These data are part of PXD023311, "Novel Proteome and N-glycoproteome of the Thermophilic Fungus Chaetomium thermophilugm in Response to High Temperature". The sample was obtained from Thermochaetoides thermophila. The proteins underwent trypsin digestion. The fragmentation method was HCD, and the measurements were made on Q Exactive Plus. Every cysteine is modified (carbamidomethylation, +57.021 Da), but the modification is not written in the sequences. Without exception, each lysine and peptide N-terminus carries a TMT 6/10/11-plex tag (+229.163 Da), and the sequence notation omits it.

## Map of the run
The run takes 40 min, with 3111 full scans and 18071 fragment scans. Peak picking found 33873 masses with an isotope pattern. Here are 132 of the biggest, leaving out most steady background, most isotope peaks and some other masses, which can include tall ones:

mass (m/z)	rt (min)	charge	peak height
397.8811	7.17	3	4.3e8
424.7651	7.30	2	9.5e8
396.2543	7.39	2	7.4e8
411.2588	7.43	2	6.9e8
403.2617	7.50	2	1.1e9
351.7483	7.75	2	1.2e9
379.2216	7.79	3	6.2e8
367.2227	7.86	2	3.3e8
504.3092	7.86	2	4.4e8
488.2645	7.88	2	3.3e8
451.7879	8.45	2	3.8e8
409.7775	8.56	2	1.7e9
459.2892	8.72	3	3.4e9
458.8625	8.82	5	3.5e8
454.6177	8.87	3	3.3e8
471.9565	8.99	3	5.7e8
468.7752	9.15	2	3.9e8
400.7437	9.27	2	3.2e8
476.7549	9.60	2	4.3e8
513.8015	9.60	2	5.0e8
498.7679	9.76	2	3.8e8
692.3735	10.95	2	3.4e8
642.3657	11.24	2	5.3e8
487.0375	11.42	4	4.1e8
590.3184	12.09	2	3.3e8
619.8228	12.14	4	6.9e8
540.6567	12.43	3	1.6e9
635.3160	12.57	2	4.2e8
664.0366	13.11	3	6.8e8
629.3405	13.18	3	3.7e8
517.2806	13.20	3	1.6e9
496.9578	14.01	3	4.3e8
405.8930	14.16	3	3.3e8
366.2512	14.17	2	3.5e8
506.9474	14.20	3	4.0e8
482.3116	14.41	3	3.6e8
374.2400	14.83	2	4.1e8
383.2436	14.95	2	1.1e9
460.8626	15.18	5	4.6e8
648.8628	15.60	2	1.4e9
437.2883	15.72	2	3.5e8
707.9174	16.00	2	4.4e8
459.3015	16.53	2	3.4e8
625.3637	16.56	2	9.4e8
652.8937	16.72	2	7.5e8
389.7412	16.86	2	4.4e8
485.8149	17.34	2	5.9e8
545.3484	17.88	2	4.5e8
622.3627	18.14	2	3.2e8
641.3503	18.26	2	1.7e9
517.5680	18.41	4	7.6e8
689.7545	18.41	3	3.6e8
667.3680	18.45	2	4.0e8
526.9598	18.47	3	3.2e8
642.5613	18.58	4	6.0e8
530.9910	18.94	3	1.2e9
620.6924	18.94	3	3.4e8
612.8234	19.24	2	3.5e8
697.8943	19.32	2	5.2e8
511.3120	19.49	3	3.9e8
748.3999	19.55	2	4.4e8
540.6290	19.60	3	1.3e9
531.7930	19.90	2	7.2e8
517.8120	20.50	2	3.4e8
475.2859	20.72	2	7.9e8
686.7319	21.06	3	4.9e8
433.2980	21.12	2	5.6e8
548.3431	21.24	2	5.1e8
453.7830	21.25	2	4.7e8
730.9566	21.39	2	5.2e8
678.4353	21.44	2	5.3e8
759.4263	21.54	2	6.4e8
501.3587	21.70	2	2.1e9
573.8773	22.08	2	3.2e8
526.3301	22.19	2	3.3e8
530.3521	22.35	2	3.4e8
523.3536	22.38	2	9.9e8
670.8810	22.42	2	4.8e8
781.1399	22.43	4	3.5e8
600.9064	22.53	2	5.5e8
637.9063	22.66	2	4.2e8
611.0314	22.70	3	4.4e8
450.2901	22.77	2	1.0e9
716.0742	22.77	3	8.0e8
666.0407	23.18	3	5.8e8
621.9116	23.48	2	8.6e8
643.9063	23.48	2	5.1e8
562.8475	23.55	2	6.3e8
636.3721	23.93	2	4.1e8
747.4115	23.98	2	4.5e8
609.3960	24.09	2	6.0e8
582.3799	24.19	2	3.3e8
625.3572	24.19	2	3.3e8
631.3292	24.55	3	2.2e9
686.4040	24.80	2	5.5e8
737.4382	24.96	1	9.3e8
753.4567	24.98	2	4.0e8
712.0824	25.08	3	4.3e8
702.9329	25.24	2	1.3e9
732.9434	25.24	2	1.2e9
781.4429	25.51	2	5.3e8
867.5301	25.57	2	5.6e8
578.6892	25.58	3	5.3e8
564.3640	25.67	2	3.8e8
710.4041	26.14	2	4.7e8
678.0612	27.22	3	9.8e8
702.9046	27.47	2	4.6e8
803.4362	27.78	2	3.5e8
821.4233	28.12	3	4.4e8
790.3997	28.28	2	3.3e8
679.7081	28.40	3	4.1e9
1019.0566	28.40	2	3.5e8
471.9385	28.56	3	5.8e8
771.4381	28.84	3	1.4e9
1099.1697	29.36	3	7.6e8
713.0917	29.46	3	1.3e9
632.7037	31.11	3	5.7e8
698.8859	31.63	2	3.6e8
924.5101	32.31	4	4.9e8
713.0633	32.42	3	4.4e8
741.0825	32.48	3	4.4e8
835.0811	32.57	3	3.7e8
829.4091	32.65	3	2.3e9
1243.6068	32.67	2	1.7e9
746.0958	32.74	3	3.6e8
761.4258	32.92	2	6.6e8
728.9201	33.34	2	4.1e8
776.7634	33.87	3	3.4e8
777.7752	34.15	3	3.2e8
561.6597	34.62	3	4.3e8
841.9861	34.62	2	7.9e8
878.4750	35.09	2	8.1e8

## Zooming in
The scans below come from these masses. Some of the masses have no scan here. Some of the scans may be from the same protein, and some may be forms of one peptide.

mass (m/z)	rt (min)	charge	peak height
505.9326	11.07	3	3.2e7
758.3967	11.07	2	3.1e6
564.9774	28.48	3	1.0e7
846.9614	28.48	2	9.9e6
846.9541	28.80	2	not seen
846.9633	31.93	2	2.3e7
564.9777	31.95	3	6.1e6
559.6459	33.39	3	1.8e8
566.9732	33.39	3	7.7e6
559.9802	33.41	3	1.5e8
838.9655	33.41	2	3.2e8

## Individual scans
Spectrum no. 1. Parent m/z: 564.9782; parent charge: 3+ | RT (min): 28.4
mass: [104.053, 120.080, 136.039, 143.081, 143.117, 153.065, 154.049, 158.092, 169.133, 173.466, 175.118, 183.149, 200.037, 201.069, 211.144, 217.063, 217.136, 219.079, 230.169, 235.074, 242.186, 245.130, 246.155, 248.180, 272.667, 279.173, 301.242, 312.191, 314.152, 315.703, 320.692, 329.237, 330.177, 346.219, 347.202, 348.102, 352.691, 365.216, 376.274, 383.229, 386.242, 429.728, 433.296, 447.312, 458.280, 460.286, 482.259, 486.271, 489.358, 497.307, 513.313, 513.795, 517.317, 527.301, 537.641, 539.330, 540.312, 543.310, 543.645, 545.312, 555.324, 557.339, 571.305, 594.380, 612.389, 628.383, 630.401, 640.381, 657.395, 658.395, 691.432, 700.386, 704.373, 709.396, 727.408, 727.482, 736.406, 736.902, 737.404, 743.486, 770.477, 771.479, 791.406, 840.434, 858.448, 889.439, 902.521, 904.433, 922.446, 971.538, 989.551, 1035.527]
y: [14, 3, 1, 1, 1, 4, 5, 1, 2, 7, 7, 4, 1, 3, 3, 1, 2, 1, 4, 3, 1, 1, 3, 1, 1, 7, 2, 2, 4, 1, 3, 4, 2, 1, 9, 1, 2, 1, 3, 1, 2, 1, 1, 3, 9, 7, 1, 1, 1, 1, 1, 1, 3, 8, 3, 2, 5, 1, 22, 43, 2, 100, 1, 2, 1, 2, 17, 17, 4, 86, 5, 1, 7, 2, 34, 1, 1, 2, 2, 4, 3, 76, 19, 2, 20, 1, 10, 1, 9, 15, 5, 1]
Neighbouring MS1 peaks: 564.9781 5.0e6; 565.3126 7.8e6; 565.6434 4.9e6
Proposed sequence: VESILMSM(ox)PLTAR
ID confidence: near certain, 99%
Fragment annotation: 557.339: y5, 658.395: b4, 771.479: b5, 545.312: b3, 727.408: y7-CH4SO, 543.645: precursor-CH4SO 3+, 858.448: y8-CH4SO, 791.406: y7, 640.381: b4-H2O, 630.401: a4, 971.538: b7-H2O, 104.053: immonium M, 902.521: b6, 922.446: y8, 458.280: b2, 347.202: y3, 527.301: b3-H2O, 175.118: y1, 460.286: y4, 704.373: y6, 279.173: y5 2+, 989.551: b7, 540.312: y5-NH3, 329.237: b1, 183.149: internal PL-CO, 743.486: a5, 230.169: cleaved tag, 517.317: a3, 235.074: internal SM(ox), 246.155: y2, 201.069: internal MS-H2O, 320.692: y6-CH4SO 2+, 211.144: internal PL, 217.136: internal LM-CO, 330.177: y3-NH3, 312.191: internal PLT, 352.691: y6 2+, 539.330: y5-H2O, 301.242: a1, 1035.527: y9, 219.079: internal MS, 217.063: internal SM(ox)-H2O, 383.229: internal PLTA, 904.433: y8-H2O, 158.092: y1-NH3, 245.130: internal LM

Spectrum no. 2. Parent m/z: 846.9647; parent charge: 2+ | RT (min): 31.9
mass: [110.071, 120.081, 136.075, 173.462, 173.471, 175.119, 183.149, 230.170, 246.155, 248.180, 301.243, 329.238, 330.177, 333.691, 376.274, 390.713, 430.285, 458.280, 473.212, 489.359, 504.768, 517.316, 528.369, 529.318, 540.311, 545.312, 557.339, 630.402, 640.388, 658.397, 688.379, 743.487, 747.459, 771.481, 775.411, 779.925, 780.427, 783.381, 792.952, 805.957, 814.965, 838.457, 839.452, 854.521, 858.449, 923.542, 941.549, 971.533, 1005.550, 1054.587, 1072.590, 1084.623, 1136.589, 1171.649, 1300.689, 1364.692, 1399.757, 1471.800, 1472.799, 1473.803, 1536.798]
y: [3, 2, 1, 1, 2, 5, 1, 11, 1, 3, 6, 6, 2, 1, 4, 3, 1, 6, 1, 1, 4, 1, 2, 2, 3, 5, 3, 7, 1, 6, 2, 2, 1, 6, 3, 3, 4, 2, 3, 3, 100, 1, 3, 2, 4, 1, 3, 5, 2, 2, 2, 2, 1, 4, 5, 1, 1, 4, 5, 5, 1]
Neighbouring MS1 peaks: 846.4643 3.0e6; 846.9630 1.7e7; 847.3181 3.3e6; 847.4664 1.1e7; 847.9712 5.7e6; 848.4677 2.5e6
Same neutral mass as scan 1, at another charge, but 4 min later. A modification may sit on another residue here, which would move the fragments between the two sites. Shared peaks include scan 1's b1, b2, b3, b4, b5, y1, y2 and y5.
Proposed sequence: VESILM(ox)SMPLTAR
ID confidence: near certain, 99%
Fragment annotation: 814.965: precursor-CH4SO 2+, 230.170: cleaved tag, 630.402: a4, 329.238: b1, 658.397: b4, 458.280: b2, 771.481: b5, 301.243: a1, 545.312: b3, 1300.689: y12-CH4SO, 971.533: y9-CH4SO, 175.119: y1, 858.449: y8-CH4SO, 1171.649: y11-CH4SO, 775.411: y7, 557.339: y5, 540.311: y5-NH3, 941.549: b7-CH4SO, 854.521: b6-CH4SO, 1072.590: b8-CH4SO, 688.379: y6, 743.487: a5, 1084.623: y10-CH4SO, 1005.550: b7, 330.177: y3-NH3, 1136.589: b8, 430.285: a2, 838.457: precursor-NH3 2+, 517.316: a3, 246.155: y2, 640.388: b4-H2O, 1364.692: y12

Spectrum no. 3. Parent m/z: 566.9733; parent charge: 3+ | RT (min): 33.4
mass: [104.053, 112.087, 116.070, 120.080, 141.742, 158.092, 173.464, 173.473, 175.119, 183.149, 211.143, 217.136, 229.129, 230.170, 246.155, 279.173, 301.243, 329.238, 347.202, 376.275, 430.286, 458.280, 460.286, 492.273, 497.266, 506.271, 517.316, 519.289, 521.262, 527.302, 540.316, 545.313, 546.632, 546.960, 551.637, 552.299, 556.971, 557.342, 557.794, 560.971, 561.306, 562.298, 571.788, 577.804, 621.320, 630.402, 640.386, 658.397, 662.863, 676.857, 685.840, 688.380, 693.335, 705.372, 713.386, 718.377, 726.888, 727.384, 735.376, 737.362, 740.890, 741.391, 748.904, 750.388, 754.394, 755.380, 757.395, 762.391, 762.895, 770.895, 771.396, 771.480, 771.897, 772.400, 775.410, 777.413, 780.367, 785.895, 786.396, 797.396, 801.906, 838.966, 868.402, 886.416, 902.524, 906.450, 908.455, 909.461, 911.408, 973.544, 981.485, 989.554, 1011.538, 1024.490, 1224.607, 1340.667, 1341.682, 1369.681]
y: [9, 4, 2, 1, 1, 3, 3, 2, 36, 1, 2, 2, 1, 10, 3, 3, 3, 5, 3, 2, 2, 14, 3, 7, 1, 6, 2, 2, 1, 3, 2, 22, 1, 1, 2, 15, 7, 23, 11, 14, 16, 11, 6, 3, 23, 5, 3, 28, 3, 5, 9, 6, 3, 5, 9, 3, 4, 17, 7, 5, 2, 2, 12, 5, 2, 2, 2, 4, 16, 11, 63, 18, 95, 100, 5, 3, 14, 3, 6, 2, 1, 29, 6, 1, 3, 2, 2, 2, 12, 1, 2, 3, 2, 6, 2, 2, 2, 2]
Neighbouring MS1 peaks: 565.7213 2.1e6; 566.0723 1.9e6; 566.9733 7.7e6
Proposed sequence: no confident match

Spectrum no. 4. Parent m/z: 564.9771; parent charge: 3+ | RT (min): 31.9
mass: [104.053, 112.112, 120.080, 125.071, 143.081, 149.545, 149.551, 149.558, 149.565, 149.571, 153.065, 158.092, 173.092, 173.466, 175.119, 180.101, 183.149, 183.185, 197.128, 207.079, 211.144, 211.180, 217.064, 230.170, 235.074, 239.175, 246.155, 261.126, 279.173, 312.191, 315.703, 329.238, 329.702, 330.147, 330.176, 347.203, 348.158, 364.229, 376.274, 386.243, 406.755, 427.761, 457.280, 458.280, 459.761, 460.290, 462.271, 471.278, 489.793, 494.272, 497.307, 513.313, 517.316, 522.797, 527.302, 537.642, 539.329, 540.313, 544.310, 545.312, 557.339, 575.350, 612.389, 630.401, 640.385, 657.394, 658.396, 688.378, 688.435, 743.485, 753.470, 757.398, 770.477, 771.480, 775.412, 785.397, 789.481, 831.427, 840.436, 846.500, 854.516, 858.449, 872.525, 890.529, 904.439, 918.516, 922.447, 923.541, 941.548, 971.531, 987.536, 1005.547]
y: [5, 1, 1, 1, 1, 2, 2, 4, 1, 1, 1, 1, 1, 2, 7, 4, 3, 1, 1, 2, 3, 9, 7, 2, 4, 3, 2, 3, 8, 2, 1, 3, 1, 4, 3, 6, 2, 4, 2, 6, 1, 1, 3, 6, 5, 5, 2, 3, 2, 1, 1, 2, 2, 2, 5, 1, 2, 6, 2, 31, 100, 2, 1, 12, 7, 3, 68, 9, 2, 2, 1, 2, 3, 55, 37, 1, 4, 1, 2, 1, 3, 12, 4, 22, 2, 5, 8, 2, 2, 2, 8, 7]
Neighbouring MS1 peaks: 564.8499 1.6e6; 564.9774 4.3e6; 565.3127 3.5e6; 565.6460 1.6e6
Same precursor as scan 1, but 4 min later. A modification may sit on another residue here, which would move the fragments between the two sites. Recurring here: that scan's b5, y1, y2, y3, y4, y5, y5 2+ and y8.
Proposed sequence: VESILM(ox)SMPLTAR
ID confidence: near certain, 99%
Fragment annotation: 557.339: y5, 658.396: b4, 771.480: b5, 775.412: y7, 545.312: b3, 858.449: y8-CH4SO, 630.401: a4, 688.378: y6, 279.173: y5 2+, 987.536: b7-H2O, 922.447: y8, 1005.547: b7, 640.385: b4-H2O, 217.064: internal M(ox)S-H2O, 175.119: y1, 458.280: b2, 540.313: y5-NH3, 347.203: y3, 460.290: y4, 104.053: immonium M, 918.516: b6, 527.302: b3-H2O, 235.074: internal M(ox)S, 330.147: internal LM(ox)S-H2O, 183.149: internal PL-CO, 854.516: b6-CH4SO, 330.176: y3-NH3, 211.144: internal PL, 261.126: internal LM(ox), 329.238: b1, 312.191: internal PLT, 941.548: b7-CH4SO, 517.316: a3, 971.531: y9-CH4SO, 539.329: y5-H2O, 348.158: internal LM(ox)S, 743.485: a5, 246.155: y2, 757.398: y7-H2O, 207.079: internal M(ox)S-CO, 904.439: y8-H2O, 230.170: cleaved tag, 158.092: y1-NH3, 753.470: b5-H2O, 173.092: internal TA

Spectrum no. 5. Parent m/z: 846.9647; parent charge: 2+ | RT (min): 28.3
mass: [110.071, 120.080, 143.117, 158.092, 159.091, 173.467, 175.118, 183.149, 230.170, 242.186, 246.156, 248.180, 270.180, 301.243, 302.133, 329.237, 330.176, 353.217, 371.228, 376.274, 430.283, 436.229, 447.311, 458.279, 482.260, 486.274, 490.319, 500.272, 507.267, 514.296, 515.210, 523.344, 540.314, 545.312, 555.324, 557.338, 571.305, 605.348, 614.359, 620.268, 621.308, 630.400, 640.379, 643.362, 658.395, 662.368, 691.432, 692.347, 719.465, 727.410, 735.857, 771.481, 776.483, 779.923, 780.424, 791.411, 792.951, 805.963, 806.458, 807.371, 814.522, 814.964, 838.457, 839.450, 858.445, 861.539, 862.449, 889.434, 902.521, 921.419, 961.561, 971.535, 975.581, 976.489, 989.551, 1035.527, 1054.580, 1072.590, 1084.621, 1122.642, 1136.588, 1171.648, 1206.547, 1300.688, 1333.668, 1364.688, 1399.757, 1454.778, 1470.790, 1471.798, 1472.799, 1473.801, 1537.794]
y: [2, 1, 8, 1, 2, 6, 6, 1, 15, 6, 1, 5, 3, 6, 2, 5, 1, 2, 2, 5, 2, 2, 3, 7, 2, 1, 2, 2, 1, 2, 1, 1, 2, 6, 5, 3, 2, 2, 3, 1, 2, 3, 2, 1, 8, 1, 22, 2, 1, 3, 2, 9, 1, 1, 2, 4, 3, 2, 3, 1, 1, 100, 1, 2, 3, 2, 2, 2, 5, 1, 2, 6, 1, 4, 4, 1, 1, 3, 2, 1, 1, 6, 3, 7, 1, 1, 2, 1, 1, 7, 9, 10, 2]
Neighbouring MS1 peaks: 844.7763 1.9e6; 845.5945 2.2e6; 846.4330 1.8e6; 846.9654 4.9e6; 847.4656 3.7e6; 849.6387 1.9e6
The same precursor as scan 2, but 4 min earlier. A modification may sit on another residue here, which would move the fragments between the two sites. Recurring here: scan 2's b3, b4, b5, b8, y1, y2, y5 and y12.
Proposed sequence: VESILMSM(ox)PLTAR
ID confidence: near certain, 99%
Fragment annotation: 814.964: precursor-CH4SO 2+, 230.170: cleaved tag, 771.481: b5, 658.395: b4, 1300.688: y12-CH4SO, 458.279: b2, 971.535: b7-H2O, 1171.648: y11-CH4SO, 301.243: a1, 175.118: y1, 545.312: b3, 329.237: b1, 902.521: b6, 989.551: b7, 791.411: y7, 557.338: y5, 858.445: y8-CH4SO, 727.410: y7-CH4SO, 1072.590: b8-CH4SO, 630.400: a4, 1084.621: y10-CH4SO, 961.561: a7, 640.379: b4-H2O, 430.283: a2, 540.314: y5-NH3, 1136.588: b8, 1035.527: y9, 158.092: y1-NH3, 838.457: precursor-NH3 2+, 330.176: y3-NH3, 1364.688: y12, 246.156: y2

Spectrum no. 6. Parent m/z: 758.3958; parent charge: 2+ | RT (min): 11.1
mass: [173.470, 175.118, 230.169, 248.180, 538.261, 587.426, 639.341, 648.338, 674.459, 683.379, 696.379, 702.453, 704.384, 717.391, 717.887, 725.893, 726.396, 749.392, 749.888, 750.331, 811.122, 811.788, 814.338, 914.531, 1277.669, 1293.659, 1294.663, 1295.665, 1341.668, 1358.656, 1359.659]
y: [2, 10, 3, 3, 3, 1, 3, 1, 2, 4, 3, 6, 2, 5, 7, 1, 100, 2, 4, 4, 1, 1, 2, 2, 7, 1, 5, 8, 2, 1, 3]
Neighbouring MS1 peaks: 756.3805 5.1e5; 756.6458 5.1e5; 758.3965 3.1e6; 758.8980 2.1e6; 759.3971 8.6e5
Proposed sequence: KDM(ox)EFTDR
ID confidence: near certain, 99%
Fragment annotation: 726.396: precursor-CH4SO 2+, 175.118: y1, 1277.669: b7-CH4SO, 702.453: b2, 749.888: precursor-NH3 2+, 230.169: cleaved tag, 538.261: y4, 1341.668: b7, 749.392: precursor-H2O 2+, 914.531: b4-CH4SO, 674.459: a2, 814.338: y6, 587.426: b1

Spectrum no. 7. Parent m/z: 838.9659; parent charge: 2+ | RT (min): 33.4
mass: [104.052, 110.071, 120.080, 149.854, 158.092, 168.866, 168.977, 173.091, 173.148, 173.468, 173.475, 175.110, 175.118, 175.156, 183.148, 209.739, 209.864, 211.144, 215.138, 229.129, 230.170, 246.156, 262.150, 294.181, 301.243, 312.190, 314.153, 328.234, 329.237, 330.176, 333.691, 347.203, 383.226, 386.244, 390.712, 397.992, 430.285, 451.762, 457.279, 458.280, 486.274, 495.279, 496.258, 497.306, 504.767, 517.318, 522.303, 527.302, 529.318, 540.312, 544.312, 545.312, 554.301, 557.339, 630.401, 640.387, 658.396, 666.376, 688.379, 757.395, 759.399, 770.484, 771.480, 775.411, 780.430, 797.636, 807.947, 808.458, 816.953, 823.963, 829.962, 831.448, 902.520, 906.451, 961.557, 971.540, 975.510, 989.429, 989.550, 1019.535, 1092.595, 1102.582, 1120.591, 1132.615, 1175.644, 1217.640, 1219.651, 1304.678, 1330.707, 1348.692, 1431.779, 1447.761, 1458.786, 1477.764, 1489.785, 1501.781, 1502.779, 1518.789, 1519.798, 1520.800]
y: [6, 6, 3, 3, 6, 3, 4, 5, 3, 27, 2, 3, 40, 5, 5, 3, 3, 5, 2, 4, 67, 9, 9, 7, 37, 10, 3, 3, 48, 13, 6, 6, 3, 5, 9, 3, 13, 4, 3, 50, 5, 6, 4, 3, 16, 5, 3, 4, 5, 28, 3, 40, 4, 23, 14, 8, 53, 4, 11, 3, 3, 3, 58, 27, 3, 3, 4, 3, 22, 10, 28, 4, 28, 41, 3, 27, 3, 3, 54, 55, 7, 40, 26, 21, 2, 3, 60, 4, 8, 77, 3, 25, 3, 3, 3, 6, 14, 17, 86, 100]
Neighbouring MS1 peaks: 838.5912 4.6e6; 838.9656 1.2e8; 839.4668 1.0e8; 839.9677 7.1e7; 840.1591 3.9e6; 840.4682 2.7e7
Relative to scan 4, this peptide measures about 15.99 Da lighter. Shared peaks include scan 4's b4, b5, y1, y2, y3, y5, y6 and y7. Moved by the same mass: scan 4's b6 to 902.520, b7 to 989.550, y8 to 906.451.
Proposed sequence: VESILMSMPLTAR
ID confidence: near certain, 99%
Fragment annotation: 1348.692: y12, 230.170: cleaved tag, 1219.651: y11, 771.480: b5, 1019.535: y9, 989.550: b7, 658.396: b4, 458.280: b2, 329.237: b1, 906.451: y8, 545.312: b3, 175.118: y1, 1102.582: b8-H2O, 301.243: a1, 540.312: y5-NH3, 829.962: precursor-H2O 2+, 902.520: b6, 775.411: y7, 971.540: b7-H2O, 1120.591: b8, 557.339: y5, 1132.615: y10, 630.401: a4, 330.176: y3-NH3, 430.285: a2, 688.379: y6, 312.190: internal PLT, 246.156: y2, 640.387: b4-H2O, 294.181: internal PLT-H2O, 1092.595: a8, 158.092: y1-NH3, 347.203: y3, 104.052: immonium M, 173.091: internal TA, 517.318: a3, 183.148: internal PL-CO, 211.144: internal PL, 229.129: y2-NH3, 527.302: b3-H2O, 961.557: a7, 1217.640: b9, 1431.779: b11, 757.395: y7-H2O, 383.226: internal PLTA, 215.138: internal LT

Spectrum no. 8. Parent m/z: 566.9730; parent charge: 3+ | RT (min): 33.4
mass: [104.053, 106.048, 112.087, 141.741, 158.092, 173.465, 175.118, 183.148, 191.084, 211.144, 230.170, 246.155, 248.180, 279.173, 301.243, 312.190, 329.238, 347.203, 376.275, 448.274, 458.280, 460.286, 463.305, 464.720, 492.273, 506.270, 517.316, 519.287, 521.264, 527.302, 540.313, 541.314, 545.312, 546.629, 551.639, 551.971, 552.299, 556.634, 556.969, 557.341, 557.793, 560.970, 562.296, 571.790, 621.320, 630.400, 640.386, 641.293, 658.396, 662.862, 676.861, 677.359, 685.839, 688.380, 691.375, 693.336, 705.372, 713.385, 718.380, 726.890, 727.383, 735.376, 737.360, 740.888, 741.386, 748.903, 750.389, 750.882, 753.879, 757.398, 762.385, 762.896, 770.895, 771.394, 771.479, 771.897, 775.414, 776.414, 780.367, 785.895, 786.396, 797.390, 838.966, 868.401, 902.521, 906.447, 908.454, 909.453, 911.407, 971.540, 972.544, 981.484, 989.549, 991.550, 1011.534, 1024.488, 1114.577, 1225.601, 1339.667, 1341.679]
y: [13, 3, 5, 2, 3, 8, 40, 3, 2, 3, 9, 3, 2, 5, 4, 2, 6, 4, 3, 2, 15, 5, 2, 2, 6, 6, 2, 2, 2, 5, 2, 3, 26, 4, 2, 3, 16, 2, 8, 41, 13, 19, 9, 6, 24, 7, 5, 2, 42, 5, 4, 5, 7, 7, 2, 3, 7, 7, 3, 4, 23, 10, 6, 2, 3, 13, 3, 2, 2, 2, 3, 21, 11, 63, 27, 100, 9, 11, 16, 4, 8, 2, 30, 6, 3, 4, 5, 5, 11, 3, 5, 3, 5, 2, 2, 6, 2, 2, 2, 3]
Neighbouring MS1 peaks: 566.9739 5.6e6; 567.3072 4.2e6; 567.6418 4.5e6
Proposed sequence: unidentified

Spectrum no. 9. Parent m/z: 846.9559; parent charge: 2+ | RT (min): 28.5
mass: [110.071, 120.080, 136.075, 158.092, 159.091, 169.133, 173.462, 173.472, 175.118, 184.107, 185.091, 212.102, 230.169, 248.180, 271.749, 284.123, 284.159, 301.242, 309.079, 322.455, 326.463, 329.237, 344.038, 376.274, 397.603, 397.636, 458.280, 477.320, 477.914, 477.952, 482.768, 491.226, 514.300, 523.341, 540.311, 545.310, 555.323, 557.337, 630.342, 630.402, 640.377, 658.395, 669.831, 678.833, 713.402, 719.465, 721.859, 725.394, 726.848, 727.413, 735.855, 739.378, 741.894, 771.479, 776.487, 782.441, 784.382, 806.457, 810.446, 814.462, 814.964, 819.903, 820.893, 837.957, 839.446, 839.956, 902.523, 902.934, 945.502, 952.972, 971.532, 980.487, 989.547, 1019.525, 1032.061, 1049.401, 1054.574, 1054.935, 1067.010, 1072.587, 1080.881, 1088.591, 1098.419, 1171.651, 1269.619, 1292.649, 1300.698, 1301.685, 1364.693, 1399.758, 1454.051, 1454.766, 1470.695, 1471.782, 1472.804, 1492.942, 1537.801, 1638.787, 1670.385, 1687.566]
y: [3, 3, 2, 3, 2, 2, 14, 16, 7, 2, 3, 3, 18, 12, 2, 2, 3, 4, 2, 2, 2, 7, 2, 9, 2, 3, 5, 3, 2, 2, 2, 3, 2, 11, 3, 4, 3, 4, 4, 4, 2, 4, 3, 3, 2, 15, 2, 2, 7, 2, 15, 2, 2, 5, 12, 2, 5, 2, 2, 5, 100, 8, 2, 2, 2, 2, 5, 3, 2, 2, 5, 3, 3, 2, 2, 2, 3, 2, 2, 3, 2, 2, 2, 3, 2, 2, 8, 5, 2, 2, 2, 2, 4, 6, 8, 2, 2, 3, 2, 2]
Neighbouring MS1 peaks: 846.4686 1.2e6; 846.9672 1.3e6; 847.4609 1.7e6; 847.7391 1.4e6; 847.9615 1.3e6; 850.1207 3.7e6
Same neutral mass as scan 4, at another charge, but 3 min earlier. A modification may sit on another residue here, which would move the fragments between the two sites. The peaks in common include scan 4's b1, b2, b3, b4, b5, y1 and y5.
Proposed sequence: VESILMSM(ox)PLTAR
ID confidence: very likely, 90%
Fragment annotation: 814.964: precursor-CH4SO 2+, 230.169: cleaved tag, 175.118: y1, 329.237: b1, 771.479: b5, 902.523: b6, 971.532: b7-H2O, 458.280: b2, 658.395: b4, 301.242: a1, 545.310: b3, 630.402: a4, 557.337: y5, 540.311: y5-NH3, 989.547: b7, 1072.587: b8-CH4SO, 1171.651: y11-CH4SO, 158.092: y1-NH3, 1364.693: y12, 640.377: b4-H2O, 837.957: precursor-H2O 2+

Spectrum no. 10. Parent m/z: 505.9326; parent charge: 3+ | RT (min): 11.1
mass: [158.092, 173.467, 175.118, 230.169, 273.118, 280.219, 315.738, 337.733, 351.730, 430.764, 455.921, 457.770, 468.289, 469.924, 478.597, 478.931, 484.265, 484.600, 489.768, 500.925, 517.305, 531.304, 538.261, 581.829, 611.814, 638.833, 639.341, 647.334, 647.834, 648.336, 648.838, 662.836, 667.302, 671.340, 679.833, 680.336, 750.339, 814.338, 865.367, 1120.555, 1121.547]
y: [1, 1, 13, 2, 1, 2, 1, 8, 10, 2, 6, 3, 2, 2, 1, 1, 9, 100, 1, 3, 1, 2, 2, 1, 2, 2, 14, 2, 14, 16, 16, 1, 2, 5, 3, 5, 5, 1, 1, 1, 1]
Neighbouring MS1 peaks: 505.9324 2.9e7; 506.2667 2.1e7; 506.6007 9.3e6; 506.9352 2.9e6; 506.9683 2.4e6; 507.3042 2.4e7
The same neutral mass as scan 6, at another charge and at about the same time. Recurring here: that scan's y1, y4 and y6.
Proposed sequence: KDM(ox)EFTDR
ID confidence: very likely, 90%
Fragment annotation: 484.600: precursor-CH4SO 3+, 175.118: y1, 351.730: b2 2+, 750.339: y6-CH4SO, 671.340: b7 2+, 230.169: cleaved tag, 538.261: y4, 667.302: y5, 489.768: b4 2+, 273.118: y2-NH3, 814.338: y6, 158.092: y1-NH3, 865.367: y7-CH4SO

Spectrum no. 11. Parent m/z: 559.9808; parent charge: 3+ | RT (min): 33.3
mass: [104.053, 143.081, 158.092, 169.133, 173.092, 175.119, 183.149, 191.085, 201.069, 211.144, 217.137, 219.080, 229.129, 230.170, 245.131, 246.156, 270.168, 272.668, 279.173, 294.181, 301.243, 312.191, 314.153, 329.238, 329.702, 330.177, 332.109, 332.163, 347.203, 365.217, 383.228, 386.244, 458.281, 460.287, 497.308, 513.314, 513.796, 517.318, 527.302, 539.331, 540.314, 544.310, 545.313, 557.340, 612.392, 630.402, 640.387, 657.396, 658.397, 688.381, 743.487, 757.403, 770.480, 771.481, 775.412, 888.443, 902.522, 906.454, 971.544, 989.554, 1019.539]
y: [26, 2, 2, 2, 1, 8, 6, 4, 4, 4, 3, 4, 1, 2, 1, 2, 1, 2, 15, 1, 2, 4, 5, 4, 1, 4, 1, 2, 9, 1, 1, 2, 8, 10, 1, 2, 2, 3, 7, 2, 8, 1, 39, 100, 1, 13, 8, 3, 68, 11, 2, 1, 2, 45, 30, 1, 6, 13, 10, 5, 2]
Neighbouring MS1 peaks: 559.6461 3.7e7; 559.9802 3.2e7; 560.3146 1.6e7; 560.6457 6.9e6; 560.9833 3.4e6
Proposed sequence: VESILMSMPLTAR picked at isotope +1
ID confidence: near certain, 99%
Fragment annotation: 557.340: y5, 658.397: b4, 771.481: b5, 545.313: b3, 775.412: y7, 104.053: immonium M, 279.173: y5 2+, 906.454: y8, 630.402: a4, 688.381: y6, 971.544: b7-H2O, 460.287: y4, 347.203: y3, 640.387: b4-H2O, 458.281: b2, 175.119: y1, 540.314: y5-NH3, 527.302: b3-H2O, 902.522: b6, 183.149: internal PL-CO, 989.554: b7, 314.153: internal LMS-H2O, 201.069: internal MS-H2O, 211.144: internal PL, 329.238: b1, 219.080: internal MS, 312.191: internal PLT, 330.177: y3-NH3, 191.085: internal MS-CO, 517.318: a3, 217.137: internal LM-CO, 743.487: a5, 246.156: y2, 1019.539: y9, 539.331: y5-H2O, 230.170: cleaved tag, 158.092: y1-NH3, 332.163: internal LMS, 301.243: a1, 383.228: internal PLTA, 294.181: internal PLT-H2O, 173.092: internal TA, 245.131: internal LM, 888.443: y8-H2O, 229.129: y2-NH3, 757.403: y7-H2O, 270.168: y5-H2O 2+

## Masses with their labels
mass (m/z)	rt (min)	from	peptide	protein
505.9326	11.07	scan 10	KDM(ox)EFTDR	coproporphyrinogen oxidase (G0RY10)
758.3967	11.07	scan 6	KDM(ox)EFTDR	coproporphyrinogen oxidase (G0RY10)
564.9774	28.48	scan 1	VESILMSM(ox)PLTAR	coproporphyrinogen oxidase (G0RY10)
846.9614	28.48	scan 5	VESILMSM(ox)PLTAR	coproporphyrinogen oxidase (G0RY10)
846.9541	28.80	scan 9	VESILMSM(ox)PLTAR	coproporphyrinogen oxidase (G0RY10)
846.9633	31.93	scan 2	VESILM(ox)SMPLTAR	coproporphyrinogen oxidase (G0RY10)
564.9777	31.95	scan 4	VESILM(ox)SMPLTAR	coproporphyrinogen oxidase (G0RY10)
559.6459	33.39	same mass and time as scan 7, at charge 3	VESILMSMPLTAR	coproporphyrinogen oxidase (G0RY10)
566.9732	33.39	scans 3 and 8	unknown	-
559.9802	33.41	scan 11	VESILMSMPLTAR picked at isotope +1	coproporphyrinogen oxidase (G0RY10)
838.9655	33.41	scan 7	VESILMSMPLTAR	coproporphyrinogen oxidase (G0RY10)

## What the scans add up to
- Scans 1, 2, 4, 5, 6, 7, 9, 10 and 11: 2 peptides of coproporphyrinogen oxidase (CTHT_0005000, G0RY10, Chaetomium thermophilum). These scans cover residues 257-264 and 298-310 of its 337 residues.